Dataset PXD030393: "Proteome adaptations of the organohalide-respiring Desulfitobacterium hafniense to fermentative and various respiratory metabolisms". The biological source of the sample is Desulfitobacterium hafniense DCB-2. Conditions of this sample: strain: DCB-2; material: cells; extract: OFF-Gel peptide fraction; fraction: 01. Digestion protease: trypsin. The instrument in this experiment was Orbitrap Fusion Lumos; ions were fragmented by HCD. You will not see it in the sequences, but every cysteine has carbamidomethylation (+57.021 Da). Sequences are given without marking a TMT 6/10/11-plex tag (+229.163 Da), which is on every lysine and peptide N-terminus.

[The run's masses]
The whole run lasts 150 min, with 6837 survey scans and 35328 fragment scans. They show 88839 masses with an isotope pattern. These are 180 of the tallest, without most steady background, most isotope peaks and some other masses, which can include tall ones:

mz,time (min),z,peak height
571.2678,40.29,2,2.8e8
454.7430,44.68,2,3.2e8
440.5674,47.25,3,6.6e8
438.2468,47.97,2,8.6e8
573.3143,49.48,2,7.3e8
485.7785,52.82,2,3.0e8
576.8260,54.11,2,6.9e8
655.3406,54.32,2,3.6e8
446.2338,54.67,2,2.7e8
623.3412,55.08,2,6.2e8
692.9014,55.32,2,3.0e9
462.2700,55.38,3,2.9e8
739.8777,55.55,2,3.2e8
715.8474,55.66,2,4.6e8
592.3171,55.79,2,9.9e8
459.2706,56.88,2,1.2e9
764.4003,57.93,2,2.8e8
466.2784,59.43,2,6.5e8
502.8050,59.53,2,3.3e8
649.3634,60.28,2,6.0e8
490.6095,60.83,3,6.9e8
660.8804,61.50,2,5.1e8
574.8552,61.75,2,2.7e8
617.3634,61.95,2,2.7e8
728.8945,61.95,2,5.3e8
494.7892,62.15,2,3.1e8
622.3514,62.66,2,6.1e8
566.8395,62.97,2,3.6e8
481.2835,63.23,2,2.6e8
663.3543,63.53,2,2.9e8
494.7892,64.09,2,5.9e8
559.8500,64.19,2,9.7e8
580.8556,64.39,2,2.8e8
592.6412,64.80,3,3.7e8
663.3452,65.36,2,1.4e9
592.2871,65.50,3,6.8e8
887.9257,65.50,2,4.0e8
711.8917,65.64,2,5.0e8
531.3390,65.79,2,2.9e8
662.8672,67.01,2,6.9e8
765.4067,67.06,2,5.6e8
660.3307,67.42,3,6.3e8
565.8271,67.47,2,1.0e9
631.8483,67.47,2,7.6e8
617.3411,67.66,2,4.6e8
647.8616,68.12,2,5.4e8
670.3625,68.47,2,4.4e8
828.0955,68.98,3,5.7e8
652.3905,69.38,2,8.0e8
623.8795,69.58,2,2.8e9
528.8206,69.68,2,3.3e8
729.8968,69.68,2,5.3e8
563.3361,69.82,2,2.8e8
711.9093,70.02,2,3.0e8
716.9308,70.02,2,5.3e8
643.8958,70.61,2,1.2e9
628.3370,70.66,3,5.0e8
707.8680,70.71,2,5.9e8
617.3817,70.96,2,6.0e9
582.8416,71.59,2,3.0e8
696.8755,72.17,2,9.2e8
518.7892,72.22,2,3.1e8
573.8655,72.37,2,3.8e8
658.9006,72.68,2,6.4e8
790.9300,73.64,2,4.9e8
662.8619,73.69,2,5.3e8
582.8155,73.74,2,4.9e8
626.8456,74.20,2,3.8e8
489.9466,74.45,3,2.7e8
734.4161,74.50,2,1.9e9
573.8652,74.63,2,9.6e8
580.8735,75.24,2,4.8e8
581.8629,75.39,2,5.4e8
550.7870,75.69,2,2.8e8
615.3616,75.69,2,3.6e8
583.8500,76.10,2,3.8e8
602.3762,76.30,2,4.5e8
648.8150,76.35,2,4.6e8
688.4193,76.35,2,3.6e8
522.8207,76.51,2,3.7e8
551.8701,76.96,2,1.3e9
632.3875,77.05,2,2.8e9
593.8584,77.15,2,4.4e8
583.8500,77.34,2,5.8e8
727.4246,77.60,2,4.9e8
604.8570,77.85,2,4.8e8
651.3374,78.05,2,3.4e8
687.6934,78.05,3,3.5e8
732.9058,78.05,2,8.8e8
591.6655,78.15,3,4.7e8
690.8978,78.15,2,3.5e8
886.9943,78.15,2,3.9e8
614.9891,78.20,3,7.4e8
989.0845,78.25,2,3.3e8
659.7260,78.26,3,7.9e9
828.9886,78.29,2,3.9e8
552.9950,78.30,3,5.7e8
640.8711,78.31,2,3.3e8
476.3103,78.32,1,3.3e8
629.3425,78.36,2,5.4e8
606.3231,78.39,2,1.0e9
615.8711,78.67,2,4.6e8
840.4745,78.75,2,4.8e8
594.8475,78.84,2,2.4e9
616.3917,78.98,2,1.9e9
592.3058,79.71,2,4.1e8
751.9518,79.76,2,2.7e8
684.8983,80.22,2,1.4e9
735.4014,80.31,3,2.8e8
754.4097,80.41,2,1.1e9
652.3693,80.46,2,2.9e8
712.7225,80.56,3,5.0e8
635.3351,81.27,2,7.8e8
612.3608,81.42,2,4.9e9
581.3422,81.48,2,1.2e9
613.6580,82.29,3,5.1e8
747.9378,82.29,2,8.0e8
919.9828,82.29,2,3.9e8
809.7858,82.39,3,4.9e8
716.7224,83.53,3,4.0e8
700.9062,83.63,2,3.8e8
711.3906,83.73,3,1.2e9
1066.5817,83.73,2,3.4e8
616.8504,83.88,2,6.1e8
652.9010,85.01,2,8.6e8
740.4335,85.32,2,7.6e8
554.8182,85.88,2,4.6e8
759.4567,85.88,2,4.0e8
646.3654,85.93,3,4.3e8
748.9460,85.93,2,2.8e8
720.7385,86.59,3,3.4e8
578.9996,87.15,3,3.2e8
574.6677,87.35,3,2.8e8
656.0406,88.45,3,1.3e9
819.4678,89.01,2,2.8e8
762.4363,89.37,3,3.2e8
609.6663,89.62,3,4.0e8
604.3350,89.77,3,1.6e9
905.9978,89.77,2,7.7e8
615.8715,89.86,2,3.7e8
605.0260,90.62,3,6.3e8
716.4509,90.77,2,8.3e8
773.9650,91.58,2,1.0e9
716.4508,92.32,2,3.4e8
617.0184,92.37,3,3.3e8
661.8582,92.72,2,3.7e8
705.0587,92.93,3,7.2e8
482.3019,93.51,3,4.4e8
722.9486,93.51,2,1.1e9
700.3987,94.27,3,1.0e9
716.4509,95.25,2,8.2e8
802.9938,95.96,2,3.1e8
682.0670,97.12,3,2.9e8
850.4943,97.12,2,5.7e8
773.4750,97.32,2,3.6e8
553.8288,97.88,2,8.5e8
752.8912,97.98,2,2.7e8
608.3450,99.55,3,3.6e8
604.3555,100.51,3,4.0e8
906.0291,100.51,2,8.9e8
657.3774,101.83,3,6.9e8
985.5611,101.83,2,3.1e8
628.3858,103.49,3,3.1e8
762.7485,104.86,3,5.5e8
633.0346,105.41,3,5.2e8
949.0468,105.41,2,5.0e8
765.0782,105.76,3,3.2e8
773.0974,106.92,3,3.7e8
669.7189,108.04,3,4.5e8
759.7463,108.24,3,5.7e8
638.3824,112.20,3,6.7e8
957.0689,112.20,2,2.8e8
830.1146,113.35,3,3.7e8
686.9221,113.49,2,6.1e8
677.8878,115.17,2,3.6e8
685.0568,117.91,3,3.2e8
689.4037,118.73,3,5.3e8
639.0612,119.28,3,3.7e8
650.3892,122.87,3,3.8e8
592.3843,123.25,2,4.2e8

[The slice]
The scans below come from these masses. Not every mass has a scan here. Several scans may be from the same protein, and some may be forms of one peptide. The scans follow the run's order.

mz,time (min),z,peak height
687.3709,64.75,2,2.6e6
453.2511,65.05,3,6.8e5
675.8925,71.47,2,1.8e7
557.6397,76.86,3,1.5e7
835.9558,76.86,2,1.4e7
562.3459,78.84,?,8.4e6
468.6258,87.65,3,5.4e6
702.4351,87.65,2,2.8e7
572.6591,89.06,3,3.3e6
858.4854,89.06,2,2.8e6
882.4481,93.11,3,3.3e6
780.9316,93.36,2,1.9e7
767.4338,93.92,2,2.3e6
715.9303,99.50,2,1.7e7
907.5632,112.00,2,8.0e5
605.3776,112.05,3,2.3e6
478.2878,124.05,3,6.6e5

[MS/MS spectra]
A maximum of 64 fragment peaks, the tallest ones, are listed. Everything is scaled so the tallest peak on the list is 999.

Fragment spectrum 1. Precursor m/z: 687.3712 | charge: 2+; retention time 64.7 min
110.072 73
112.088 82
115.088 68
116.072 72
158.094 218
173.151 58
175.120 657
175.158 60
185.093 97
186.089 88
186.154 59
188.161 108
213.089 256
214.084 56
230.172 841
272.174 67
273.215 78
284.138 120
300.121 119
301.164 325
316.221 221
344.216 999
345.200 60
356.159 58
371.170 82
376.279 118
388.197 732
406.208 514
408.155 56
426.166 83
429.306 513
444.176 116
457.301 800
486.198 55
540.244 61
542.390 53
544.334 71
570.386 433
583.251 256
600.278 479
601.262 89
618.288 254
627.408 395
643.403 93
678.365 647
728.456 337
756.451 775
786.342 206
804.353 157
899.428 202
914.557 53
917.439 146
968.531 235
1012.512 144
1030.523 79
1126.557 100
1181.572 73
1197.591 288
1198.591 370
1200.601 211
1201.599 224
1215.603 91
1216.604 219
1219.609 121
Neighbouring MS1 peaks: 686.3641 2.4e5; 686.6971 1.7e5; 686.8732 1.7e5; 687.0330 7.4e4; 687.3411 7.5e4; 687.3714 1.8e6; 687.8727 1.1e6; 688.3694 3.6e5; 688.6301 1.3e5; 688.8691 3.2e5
Ions assigned: -
Peptide: no reliable match

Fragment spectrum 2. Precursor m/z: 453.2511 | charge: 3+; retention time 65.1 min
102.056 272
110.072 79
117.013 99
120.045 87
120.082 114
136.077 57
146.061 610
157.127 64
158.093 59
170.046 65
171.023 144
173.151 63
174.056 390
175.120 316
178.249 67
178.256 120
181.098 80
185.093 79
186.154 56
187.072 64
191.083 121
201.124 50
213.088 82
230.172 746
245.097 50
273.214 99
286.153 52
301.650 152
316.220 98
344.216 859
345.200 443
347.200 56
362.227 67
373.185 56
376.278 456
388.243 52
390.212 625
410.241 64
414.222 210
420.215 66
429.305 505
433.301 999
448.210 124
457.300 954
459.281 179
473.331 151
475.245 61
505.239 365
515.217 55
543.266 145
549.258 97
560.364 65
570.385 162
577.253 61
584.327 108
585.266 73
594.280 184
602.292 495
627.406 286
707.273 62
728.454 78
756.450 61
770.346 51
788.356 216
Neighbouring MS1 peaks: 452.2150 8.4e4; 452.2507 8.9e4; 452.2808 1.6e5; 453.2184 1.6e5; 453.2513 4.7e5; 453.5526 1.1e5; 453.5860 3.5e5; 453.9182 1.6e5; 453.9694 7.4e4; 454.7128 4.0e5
Ions assigned: 102.056 = imm. E, 158.093 = y1-17, 175.120 = y1, 185.093 = internal-PD-28, 187.072 = internal-GE, 213.088 = internal-PD, 230.172 = tag ion, 286.153 = y2-17, 301.650 = y5^2, 316.220 = a1, 344.216 = b1, 373.185 = y3-17, 390.212 = y3, 429.305 = a2, 457.300 = b2, 505.239 = y4, 570.385 = b3, 585.266 = y5-17, 602.292 = y5, 627.406 = b4, 728.454 = a5, 756.450 = b5, 770.346 = y7-18, 788.356 = y7
Peptide: NIIGEPDSQR
Certainty: very high, 99%

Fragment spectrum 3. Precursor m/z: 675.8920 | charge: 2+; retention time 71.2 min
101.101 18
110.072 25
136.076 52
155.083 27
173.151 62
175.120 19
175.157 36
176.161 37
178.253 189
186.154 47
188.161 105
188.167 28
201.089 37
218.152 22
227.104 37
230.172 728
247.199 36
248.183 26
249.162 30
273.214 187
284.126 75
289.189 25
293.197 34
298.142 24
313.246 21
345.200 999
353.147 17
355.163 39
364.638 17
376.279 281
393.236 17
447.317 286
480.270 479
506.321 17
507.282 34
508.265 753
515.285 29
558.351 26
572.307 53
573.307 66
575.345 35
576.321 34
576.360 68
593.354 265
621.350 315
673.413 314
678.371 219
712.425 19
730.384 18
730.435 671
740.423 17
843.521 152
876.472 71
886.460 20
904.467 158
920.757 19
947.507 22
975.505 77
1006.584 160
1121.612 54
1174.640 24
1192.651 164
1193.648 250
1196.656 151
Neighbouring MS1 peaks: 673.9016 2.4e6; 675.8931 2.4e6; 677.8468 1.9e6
Ions assigned: 136.076 = imm. Y, 155.083 = internal-GP, 201.089 = internal-EA, 227.104 = internal-PE, 230.172 = tag ion, 284.126 = internal-GPE, 298.142 = internal-PEA, 345.200 = b1, 355.163 = internal-GPEA, 376.279 = y1, 447.317 = y2, 480.270 = a2, 508.265 = b2, 558.351 = y3-18, 576.360 = y3, 593.354 = a3, 621.350 = b3, 673.413 = y4, 678.371 = b4, 712.425 = y5-18, 730.435 = y5, 843.521 = y6, 876.472 = a6, 886.460 = b6-18, 904.467 = b6, 947.507 = a7, 975.505 = b7, 1006.584 = y7
Peptide: DYIGPEAK
Certainty: very high, 99%

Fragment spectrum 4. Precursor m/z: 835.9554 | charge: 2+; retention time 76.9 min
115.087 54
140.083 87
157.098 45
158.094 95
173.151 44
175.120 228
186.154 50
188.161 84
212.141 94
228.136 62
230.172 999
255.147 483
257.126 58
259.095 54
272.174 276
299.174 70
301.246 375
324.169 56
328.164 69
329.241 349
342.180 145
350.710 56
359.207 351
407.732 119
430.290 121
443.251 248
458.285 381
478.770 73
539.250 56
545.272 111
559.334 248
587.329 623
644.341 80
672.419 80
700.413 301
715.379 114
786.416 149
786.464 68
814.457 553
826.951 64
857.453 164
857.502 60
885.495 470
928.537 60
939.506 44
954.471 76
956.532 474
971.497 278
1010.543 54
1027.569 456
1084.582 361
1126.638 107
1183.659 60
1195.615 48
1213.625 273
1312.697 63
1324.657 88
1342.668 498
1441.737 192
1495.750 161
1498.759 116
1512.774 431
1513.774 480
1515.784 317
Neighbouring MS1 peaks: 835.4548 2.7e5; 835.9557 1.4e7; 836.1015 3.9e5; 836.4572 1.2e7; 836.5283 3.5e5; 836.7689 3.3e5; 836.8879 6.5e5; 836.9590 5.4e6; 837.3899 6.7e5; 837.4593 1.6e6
Ions assigned: 157.098 = internal-VG, 158.094 = y1-17, 175.120 = y1, 228.136 = internal-LN, 230.172 = tag ion, 255.147 = y2-17, 257.126 = internal-NAA, 259.095 = internal-EE, 272.174 = y2, 299.174 = internal-LNA, 301.246 = a1, 328.164 = internal-NAAA, 329.241 = b1, 342.180 = y3-17, 359.207 = y3, 430.290 = a2, 458.285 = b2, 545.272 = y5, 559.334 = a3, 587.329 = b3, 644.341 = y6, 672.419 = a4, 700.413 = b4, 715.379 = y7, 786.416 = y8, 786.464 = a5, 814.457 = b5, 826.951 = precursor-18^2, 857.453 = y9, 857.502 = a6, 885.495 = b6, 928.537 = a7, 939.506 = b7-17, 954.471 = y10-17, 956.532 = b7, 971.497 = y10, 1010.543 = b8-17, 1027.569 = b8, 1084.582 = y11, 1126.638 = b9, 1183.659 = b10, 1195.615 = y12-18, 1213.625 = y12, 1312.697 = b11, 1324.657 = y13-18, 1342.668 = y13
Peptide: VEELNAAAVGESPR
Certainty: very high, 99%

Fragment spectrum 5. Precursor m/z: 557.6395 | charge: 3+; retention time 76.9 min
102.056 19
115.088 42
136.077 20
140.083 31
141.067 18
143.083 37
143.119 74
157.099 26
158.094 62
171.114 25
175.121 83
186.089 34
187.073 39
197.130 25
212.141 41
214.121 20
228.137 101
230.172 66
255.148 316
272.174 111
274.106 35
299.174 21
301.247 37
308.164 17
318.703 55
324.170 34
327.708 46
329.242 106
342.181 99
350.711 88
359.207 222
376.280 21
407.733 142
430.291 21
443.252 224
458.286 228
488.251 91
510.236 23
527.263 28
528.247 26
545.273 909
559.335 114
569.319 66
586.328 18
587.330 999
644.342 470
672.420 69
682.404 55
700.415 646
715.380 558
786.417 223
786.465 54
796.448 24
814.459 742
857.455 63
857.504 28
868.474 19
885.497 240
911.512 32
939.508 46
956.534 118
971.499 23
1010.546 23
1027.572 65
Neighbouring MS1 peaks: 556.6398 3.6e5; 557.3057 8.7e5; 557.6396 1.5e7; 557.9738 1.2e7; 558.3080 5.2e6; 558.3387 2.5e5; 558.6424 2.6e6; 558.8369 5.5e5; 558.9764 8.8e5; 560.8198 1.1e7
Same neutral mass as scan 4, in a different charge state and at about the same time. Recurring here: scan 4's y2, y3, y5, y6, y7, y8, y9 and y10.
Ions assigned: 102.056 = imm. E, 115.088 = internal-AA-28, 143.083 = internal-AA, 143.119 = internal-AV-28, 157.099 = internal-VG, 158.094 = y1-17, 171.114 = internal-AV, 175.121 = y1, 186.089 = internal-NA, 187.073 = internal-GE, 214.121 = internal-AAA, 228.137 = internal-LN, 230.172 = tag ion, 255.148 = y2-17, 272.174 = y2, 274.106 = internal-GES, 299.174 = internal-LNA, 301.247 = a1, 329.242 = b1, 342.181 = y3-17, 359.207 = y3, 430.291 = a2, 458.286 = b2, 488.251 = y4, 527.263 = y5-18, 528.247 = y5-17, 545.273 = y5, 559.335 = a3, 569.319 = b3-18, 587.330 = b3, 644.342 = y6, 672.420 = a4, 682.404 = b4-18, 700.415 = b4, 715.380 = y7, 786.417 = y8, 786.465 = a5, 796.448 = b5-18, 814.459 = b5, 857.455 = y9, 857.504 = a6, 868.474 = b6-17, 885.497 = b6, 939.508 = b7-17, 956.534 = b7, 971.499 = y10, 1010.546 = b8-17, 1027.572 = b8
Peptide: VEELNAAAVGESPR
Certainty: very high, 99%

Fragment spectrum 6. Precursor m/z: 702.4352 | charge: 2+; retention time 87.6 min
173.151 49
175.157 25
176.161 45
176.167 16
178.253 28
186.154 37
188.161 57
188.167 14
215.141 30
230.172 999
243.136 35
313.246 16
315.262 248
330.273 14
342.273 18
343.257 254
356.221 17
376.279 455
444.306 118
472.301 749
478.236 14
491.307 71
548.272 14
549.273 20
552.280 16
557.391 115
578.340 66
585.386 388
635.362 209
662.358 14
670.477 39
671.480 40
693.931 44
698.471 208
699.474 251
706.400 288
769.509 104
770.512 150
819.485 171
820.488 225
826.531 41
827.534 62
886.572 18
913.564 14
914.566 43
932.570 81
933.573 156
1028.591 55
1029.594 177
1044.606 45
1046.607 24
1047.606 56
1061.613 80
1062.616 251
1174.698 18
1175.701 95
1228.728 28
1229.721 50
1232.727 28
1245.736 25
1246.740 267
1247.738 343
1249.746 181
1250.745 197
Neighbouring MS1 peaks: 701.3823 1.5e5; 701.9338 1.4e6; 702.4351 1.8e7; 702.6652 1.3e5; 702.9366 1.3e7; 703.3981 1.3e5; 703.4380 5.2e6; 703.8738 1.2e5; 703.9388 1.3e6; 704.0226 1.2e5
Ions assigned: 215.141 = internal-EI-28, 230.172 = tag ion, 243.136 = internal-EI, 315.262 = a1, 343.257 = b1, 356.221 = internal-EII, 376.279 = y1, 444.306 = a2, 472.301 = b2, 491.307 = y2, 557.391 = a3, 578.340 = y3, 585.386 = b3, 635.362 = y4, 670.477 = a4, 698.471 = b4, 706.400 = y5, 769.509 = b5, 819.485 = y6, 826.531 = b6, 913.564 = b7, 914.566 = y7-18, 932.570 = y7, 1028.591 = b8, 1061.613 = y8
Peptide: IEIIAGSDK
Certainty: very high, 99%

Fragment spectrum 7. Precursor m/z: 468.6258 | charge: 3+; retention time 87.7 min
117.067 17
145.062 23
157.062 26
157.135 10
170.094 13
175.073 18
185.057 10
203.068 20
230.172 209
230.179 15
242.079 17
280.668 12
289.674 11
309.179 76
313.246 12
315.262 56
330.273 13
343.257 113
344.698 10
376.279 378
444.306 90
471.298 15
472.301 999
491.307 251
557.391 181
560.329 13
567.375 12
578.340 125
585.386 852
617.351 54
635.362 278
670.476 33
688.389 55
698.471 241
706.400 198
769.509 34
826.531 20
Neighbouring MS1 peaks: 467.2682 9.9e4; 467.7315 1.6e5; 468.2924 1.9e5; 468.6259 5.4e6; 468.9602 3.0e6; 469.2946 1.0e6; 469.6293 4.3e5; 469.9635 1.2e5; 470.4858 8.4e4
The same neutral mass as scan 6, at another charge and at about the same time. Shared peaks include scan 6's b4, b5, b6, y1, y2, y3, y4 and y5.
Ions assigned: 117.067 = internal-GS-28, 145.062 = internal-GS, 175.073 = internal-SD-28, 185.057 = internal-SD-18, 203.068 = internal-SD, 230.172 = tag ion, 280.668 = y3-18^2, 289.674 = y3^2, 309.179 = y4-18^2, 315.262 = a1, 343.257 = b1, 344.698 = y5-18^2, 376.279 = y1, 444.306 = a2, 472.301 = b2, 491.307 = y2, 557.391 = a3, 560.329 = y3-18, 567.375 = b3-18, 578.340 = y3, 585.386 = b3, 617.351 = y4-18, 635.362 = y4, 670.476 = a4, 688.389 = y5-18, 698.471 = b4, 706.400 = y5, 769.509 = b5, 826.531 = b6
Peptide: IEIIAGSDK
Certainty: very high, 99%

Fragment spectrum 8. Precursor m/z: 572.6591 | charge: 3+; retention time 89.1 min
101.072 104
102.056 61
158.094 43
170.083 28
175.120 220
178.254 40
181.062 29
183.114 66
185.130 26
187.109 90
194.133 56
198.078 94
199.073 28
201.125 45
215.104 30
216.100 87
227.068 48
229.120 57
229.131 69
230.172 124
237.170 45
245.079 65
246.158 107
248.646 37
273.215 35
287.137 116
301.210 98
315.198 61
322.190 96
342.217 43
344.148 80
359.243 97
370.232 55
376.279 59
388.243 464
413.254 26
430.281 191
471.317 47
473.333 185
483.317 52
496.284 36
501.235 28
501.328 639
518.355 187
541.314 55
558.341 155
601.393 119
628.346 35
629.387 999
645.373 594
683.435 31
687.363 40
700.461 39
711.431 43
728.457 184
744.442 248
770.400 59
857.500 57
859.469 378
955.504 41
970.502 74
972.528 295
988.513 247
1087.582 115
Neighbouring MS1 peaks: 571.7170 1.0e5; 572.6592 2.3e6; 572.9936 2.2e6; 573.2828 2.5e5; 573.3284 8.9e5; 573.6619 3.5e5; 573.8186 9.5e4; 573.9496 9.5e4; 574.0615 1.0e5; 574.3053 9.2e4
Ions assigned: 101.072 = imm. Q, 102.056 = imm. E, 158.094 = y1-17, 175.120 = y1, 183.114 = internal-SI-18, 185.130 = internal-AL, 187.109 = internal-VS, 201.125 = internal-SI, 215.104 = internal-DV, 216.100 = internal-SQ, 227.068 = internal-ED-18, 229.120 = internal-VE, 229.131 = y2-17, 230.172 = tag ion, 245.079 = internal-ED, 246.158 = y2, 273.215 = a1, 287.137 = internal-SQA, 301.210 = b1, 342.217 = y3-17, 344.148 = internal-VED, 359.243 = y3, 370.232 = b2-18, 388.243 = b2, 413.254 = y4-17, 430.281 = y4, 473.333 = a3, 483.317 = b3-18, 501.328 = b3, 541.314 = y5-17, 558.341 = y5, 601.393 = a4, 628.346 = y6-17, 629.387 = b4, 645.373 = y6, 700.461 = a5, 711.431 = b5-17, 728.457 = b5, 744.442 = y7, 857.500 = b6, 859.469 = y8, 955.504 = b7-17, 970.502 = y9-18, 972.528 = b7, 988.513 = y9, 1087.582 = y10
Peptide: ASIQVEDVSQALAR
Certainty: very high, 99%

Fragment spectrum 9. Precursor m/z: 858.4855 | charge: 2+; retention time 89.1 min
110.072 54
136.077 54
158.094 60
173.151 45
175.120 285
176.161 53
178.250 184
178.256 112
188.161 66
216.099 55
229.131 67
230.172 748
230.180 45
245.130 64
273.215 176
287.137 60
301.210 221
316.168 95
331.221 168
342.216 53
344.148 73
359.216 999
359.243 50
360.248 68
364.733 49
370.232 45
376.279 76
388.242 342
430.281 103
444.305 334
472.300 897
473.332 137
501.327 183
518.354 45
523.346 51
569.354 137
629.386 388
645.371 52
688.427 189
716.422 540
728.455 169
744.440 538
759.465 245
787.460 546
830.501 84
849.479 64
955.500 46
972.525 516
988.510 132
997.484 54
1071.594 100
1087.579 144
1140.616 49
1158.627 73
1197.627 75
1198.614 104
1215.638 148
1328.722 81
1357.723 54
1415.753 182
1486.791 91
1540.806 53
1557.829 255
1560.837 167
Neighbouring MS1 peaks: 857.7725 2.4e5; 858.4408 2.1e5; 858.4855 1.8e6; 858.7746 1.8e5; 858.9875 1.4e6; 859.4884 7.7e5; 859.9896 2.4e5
Same neutral mass as scan 8, in a different charge state and at about the same time. Shared peaks include that scan's b7, y1, y3, y4, y6, y7, y9 and y10.
Ions assigned: 158.094 = y1-17, 175.120 = y1, 216.099 = internal-SQ, 229.131 = y2-17, 230.172 = tag ion, 273.215 = a1, 287.137 = internal-SQA, 301.210 = b1, 342.216 = y3-17, 344.148 = internal-VED, 359.243 = y3, 360.248 = a2, 370.232 = b2-18, 388.242 = b2, 430.281 = y4, 473.332 = a3, 501.327 = b3, 629.386 = b4, 645.371 = y6, 728.455 = b5, 744.440 = y7, 849.479 = precursor-18^2, 955.500 = b7-17, 972.525 = b7, 988.510 = y9, 1071.594 = b8, 1087.579 = y10, 1140.616 = b9-18, 1158.627 = b9, 1197.627 = y11-18, 1198.614 = y11-17, 1215.638 = y11, 1328.722 = y12, 1357.723 = b11, 1415.753 = y13
Peptide: ASIQVEDVSQALAR
Certainty: very high, 99%

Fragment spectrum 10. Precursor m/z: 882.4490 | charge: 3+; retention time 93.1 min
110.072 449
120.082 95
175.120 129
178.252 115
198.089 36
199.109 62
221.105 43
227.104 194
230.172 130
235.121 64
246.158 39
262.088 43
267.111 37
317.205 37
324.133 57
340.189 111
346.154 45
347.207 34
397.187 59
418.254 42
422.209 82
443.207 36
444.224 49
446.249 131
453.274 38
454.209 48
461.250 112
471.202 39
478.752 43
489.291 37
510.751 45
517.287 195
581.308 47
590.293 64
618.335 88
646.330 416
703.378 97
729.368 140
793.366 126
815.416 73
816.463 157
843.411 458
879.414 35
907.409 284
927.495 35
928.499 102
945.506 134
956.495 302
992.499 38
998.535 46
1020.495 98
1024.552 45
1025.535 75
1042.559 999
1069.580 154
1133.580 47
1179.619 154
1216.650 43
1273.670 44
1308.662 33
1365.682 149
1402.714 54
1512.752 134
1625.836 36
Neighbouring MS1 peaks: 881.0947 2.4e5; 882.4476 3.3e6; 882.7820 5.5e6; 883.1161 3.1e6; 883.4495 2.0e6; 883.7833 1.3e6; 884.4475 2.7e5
Ions assigned: 110.072 = imm. H, 120.082 = imm. F, 175.120 = y1, 199.109 = internal-PE-28, 227.104 = internal-PE, 230.172 = tag ion, 235.121 = internal-HP, 246.158 = y2, 262.088 = internal-M(+15.99)N, 267.111 = internal-EH, 317.205 = b1, 324.133 = internal-GEH, 340.189 = internal-PEI, 347.207 = y3, 418.254 = a2, 444.224 = y4-17, 446.249 = b2, 453.274 = internal-PEIL, 461.250 = y4, 471.202 = internal-FGEH, 489.291 = a3, 517.287 = b3, 581.308 = y10-18^2, 590.293 = y5, 618.335 = a4, 646.330 = b4, 703.378 = y6, 729.368 = b5-64, 793.366 = b5, 816.463 = y7, 843.411 = b6-64, 879.414 = a6, 907.409 = b6, 927.495 = y8-18, 945.506 = y8, 956.495 = b7-64, 992.499 = a7, 1020.495 = b7, 1024.552 = y9-18, 1025.535 = y9-17, 1042.559 = y9, 1069.580 = b8-64, 1133.580 = b8, 1179.619 = y10, 1216.650 = b9-64, 1273.670 = b10-64, 1308.662 = y11, 1365.682 = y12, 1402.714 = b11-64, 1512.752 = y13, 1625.836 = y14
Peptide: SEAEM(+15.99)NLLFGEHPEILENTAR
Certainty: very high, 99%

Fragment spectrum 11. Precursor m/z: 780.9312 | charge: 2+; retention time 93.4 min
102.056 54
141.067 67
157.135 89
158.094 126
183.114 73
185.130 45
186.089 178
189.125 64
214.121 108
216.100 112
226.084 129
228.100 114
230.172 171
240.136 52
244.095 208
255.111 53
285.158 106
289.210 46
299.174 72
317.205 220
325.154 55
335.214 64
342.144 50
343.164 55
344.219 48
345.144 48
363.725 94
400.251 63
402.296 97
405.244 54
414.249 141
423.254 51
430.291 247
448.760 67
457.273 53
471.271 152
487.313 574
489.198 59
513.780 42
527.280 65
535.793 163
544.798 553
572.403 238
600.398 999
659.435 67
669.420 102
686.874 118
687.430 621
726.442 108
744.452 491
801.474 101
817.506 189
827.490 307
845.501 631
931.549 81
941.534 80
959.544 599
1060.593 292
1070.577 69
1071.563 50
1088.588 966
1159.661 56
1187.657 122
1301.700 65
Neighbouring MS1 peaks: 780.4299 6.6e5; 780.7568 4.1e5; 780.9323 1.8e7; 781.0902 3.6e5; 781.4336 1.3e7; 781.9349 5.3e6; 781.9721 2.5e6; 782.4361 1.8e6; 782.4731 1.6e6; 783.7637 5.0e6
Ions assigned: 102.056 = imm. E, 157.135 = internal-AL-28, 158.094 = internal-NA-28, 185.130 = internal-AL, 186.089 = internal-NA, 189.125 = y2, 214.121 = internal-VN, 216.100 = internal-TN, 226.084 = internal-NE-18, 230.172 = tag ion, 244.095 = internal-NE, 285.158 = internal-VNA, 289.210 = a1, 299.174 = internal-NAL, 317.205 = b1, 325.154 = internal-NEV-18, 343.164 = internal-NEV, 345.144 = internal-TNE, 402.296 = a2, 430.291 = b2, 487.313 = b3, 572.403 = a4, 600.398 = b4, 659.435 = a5, 669.420 = b5-18, 687.430 = b5, 726.442 = b6-18, 744.452 = b6, 817.506 = a7, 827.490 = b7-18, 845.501 = b7, 931.549 = a8, 941.534 = b8-18, 959.544 = b8, 1060.593 = a9, 1070.577 = b9-18, 1071.563 = b9-17, 1088.588 = b9, 1159.661 = a10, 1187.657 = b10, 1301.700 = b11
Peptide: SIGLSGTNEVNALG
Certainty: very high, 99%

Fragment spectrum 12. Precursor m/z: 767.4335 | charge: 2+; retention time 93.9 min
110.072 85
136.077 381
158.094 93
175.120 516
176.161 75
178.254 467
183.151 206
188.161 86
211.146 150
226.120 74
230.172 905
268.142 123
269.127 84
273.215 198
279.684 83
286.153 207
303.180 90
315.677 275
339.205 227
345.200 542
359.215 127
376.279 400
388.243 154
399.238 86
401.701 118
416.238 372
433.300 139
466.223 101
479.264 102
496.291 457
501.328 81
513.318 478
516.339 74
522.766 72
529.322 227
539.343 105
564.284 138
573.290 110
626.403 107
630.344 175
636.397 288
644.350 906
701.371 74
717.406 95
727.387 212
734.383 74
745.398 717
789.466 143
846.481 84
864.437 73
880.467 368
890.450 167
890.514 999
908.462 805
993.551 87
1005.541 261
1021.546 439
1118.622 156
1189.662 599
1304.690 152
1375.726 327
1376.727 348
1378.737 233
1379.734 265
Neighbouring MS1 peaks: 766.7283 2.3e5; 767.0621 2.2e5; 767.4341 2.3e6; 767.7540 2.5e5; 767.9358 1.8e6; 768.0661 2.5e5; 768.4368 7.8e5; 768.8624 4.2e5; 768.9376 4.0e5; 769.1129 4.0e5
Ions assigned: 136.077 = imm. Y, 158.094 = y1-17, 175.120 = y1, 183.151 = internal-IP-28, 211.146 = internal-IP, 230.172 = tag ion, 286.153 = y2-17, 303.180 = y2, 339.205 = internal-PLQ, 345.200 = b1, 388.243 = a2, 399.238 = y3-17, 416.238 = b2, 496.291 = y4-17, 501.328 = a3, 513.318 = y4, 529.322 = b3, 626.403 = y5, 644.350 = b4, 717.406 = a5, 727.387 = b5-18, 745.398 = b5, 789.466 = y6, 880.467 = a6, 890.450 = b6-18, 890.514 = y7, 908.462 = b6, 993.551 = a7, 1005.541 = y8, 1021.546 = b7, 1118.622 = y9, 1189.662 = y10
Peptide: DALDTYIPLQR
Certainty: very high, 99%

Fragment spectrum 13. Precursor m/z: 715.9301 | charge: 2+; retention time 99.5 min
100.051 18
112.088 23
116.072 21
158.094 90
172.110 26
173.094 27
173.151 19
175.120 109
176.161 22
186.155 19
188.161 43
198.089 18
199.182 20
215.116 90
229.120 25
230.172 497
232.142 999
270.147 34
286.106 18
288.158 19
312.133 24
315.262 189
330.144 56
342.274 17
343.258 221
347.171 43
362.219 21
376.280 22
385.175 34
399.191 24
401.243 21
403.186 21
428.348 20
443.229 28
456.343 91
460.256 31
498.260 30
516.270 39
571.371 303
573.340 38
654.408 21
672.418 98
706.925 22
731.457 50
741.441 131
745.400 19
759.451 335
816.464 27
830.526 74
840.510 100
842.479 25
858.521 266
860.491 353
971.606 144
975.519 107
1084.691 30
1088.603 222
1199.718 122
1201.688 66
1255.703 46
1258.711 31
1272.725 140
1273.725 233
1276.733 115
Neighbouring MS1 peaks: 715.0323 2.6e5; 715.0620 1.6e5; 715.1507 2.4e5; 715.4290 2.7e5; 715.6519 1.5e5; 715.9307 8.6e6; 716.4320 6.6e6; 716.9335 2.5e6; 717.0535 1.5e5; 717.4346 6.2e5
Ions assigned: 112.088 = imm. R-17, 158.094 = y1-17, 175.120 = y1, 215.116 = y2-17, 229.120 = internal-LD, 230.172 = tag ion, 232.142 = y2, 270.147 = internal-TSV-18, 288.158 = internal-TSV, 315.262 = a1, 330.144 = y3-17, 343.258 = b1, 347.171 = y3, 401.243 = internal-TSVI, 403.186 = internal-DTSV, 428.348 = a2, 443.229 = y4-17, 456.343 = b2, 460.256 = y4, 571.371 = b3, 573.340 = y5, 654.408 = b4-18, 672.418 = b4, 706.925 = precursor-18^2, 731.457 = a5, 741.441 = b5-18, 759.451 = b5, 830.526 = a6, 840.510 = b6-18, 842.479 = y8-18, 858.521 = b6, 860.491 = y8, 971.606 = b7, 975.519 = y9, 1084.691 = b8, 1088.603 = y10, 1199.718 = b9
Peptide: ILDTSVIIDGR
Certainty: very high, 99%

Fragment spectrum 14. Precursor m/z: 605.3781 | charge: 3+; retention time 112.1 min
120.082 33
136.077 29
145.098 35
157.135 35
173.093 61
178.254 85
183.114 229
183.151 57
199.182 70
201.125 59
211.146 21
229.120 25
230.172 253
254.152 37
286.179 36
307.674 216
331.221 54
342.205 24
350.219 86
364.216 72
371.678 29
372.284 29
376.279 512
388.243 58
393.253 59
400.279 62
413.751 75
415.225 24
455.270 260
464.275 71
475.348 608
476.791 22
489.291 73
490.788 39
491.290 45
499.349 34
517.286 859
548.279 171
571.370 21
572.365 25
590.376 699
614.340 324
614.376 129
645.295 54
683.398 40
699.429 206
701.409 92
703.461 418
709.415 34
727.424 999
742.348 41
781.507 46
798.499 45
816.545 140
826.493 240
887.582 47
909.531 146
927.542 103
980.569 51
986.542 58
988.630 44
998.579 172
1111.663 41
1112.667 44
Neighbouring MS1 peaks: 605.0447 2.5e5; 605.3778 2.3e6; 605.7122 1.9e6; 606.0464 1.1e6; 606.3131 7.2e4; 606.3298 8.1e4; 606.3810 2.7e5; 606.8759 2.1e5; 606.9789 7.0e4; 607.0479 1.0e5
Ions assigned: 145.098 = internal-TA-28, 173.093 = internal-TA, 183.114 = internal-VT-18, 183.151 = internal-PI-28, 201.125 = internal-VT, 211.146 = internal-PI, 229.120 = internal-ID, 230.172 = tag ion, 286.179 = internal-TAL, 331.221 = b1, 342.205 = internal-LID, 376.279 = y1, 388.243 = b2, 475.348 = y2, 489.291 = a3, 517.286 = b3, 572.365 = y3-18, 590.376 = y3, 614.340 = b4, 699.429 = a5, 703.461 = y4, 709.415 = b5-18, 727.424 = b5, 798.499 = a6, 816.545 = y5, 826.493 = b6, 887.582 = y6, 909.531 = b7-18, 927.542 = b7, 980.569 = b8-18, 988.630 = y7, 998.579 = b8, 1111.663 = b9, 1112.667 = b9 iso1
Peptide: TGEPIVTALIDVK
Certainty: very high, 99%

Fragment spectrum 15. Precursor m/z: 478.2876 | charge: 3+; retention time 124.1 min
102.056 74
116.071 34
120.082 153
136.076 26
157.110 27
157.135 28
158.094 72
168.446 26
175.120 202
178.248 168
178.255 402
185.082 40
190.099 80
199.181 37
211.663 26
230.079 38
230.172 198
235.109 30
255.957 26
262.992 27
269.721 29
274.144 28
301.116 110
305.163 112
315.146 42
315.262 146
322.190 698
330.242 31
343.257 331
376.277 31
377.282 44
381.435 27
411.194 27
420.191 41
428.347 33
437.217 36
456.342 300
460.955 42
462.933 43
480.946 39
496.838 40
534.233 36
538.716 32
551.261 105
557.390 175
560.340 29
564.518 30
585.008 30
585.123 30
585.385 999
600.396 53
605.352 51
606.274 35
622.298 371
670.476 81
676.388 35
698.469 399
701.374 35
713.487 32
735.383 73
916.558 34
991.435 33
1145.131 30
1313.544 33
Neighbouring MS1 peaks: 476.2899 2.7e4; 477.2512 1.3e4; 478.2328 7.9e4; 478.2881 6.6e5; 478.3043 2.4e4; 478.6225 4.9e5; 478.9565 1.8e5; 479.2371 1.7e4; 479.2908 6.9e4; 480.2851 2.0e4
Ions assigned: 102.056 = imm. E, 120.082 = imm. F, 157.110 = y1-18, 158.094 = y1-17, 175.120 = y1, 230.079 = internal-ND, 230.172 = tag ion, 301.116 = internal-AND, 305.163 = y2-17, 315.262 = a1, 322.190 = y2, 343.257 = b1, 420.191 = y3-17, 428.347 = a2, 437.217 = y3, 456.342 = b2, 534.233 = y4-17, 551.261 = y4, 557.390 = a3, 585.385 = b3, 622.298 = y5, 670.476 = a4, 698.469 = b4, 735.383 = y6
Peptide: LLELIANDFR
Certainty: very high, 99%

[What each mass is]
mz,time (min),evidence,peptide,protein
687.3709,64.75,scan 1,unassigned,-
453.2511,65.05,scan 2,NIIGEPDSQR,aspartate kinase (B8G1K9)
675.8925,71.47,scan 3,DYIGPEAK,aspartate kinase (B8G1K9)
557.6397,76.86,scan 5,VEELNAAAVGESPR,DUF4349 domain-containing protein (B8FXE2)
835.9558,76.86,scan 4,VEELNAAAVGESPR,DUF4349 domain-containing protein (B8FXE2)
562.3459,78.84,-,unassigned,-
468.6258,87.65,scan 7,IEIIAGSDK,aspartate kinase (B8G1K9)
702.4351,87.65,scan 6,IEIIAGSDK,aspartate kinase (B8G1K9)
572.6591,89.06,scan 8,ASIQVEDVSQALAR,DUF4349 domain-containing protein (B8FXE2)
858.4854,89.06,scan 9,ASIQVEDVSQALAR,DUF4349 domain-containing protein (B8FXE2)
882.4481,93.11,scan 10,SEAEM(+15.99)NLLFGEHPEILENTAR,DNA polymerase III subunit alpha (B8FTK4)
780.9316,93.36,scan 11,SIGLSGTNEVNALG,PilT protein domain protein (B8G1T7)
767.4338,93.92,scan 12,DALDTYIPLQR,DNA polymerase III subunit alpha (B8FTK4)
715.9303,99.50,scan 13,ILDTSVIIDGR,PilT protein domain protein (B8G1T7)
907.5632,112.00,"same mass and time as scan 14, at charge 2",TGEPIVTALIDVK,"Transcriptional regulator, AsnC family (B8FTJ8)"
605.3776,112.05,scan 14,TGEPIVTALIDVK,"Transcriptional regulator, AsnC family (B8FTJ8)"
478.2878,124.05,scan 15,LLELIANDFR,"Transcriptional regulator, AsnC family (B8FTJ8)"

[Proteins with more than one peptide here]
- Scans 2, 3, 6 and 7: 3 peptides of aspartate kinase (Dhaf_3243, B8G1K9). These scans cover residues 21-30 and 308-324 of its 460 residues.
- Scans 4, 5, 8 and 9: 2 peptides of DUF4349 domain-containing protein (Dhaf_2837, B8FXE2). These scans cover residues 46-59 and 221-234 of its 439 residues.
- Scans 10 and 12: 2 peptides of DNA polymerase III subunit alpha (Dhaf_2410, B8FTK4). These scans cover residues 246-266 and 515-525 of its 1190 residues.
- Scans 11 and 13: 2 peptides of PilT protein domain protein (Dhaf_0393, B8G1T7). These scans cover residues 176-186 and 375-388 of its 388 residues.
- Scans 14 and 15: 2 peptides of Transcriptional regulator, AsnC family (Dhaf_2404, B8FTJ8). These scans cover residues 9-18 and 60-72 of its 165 residues.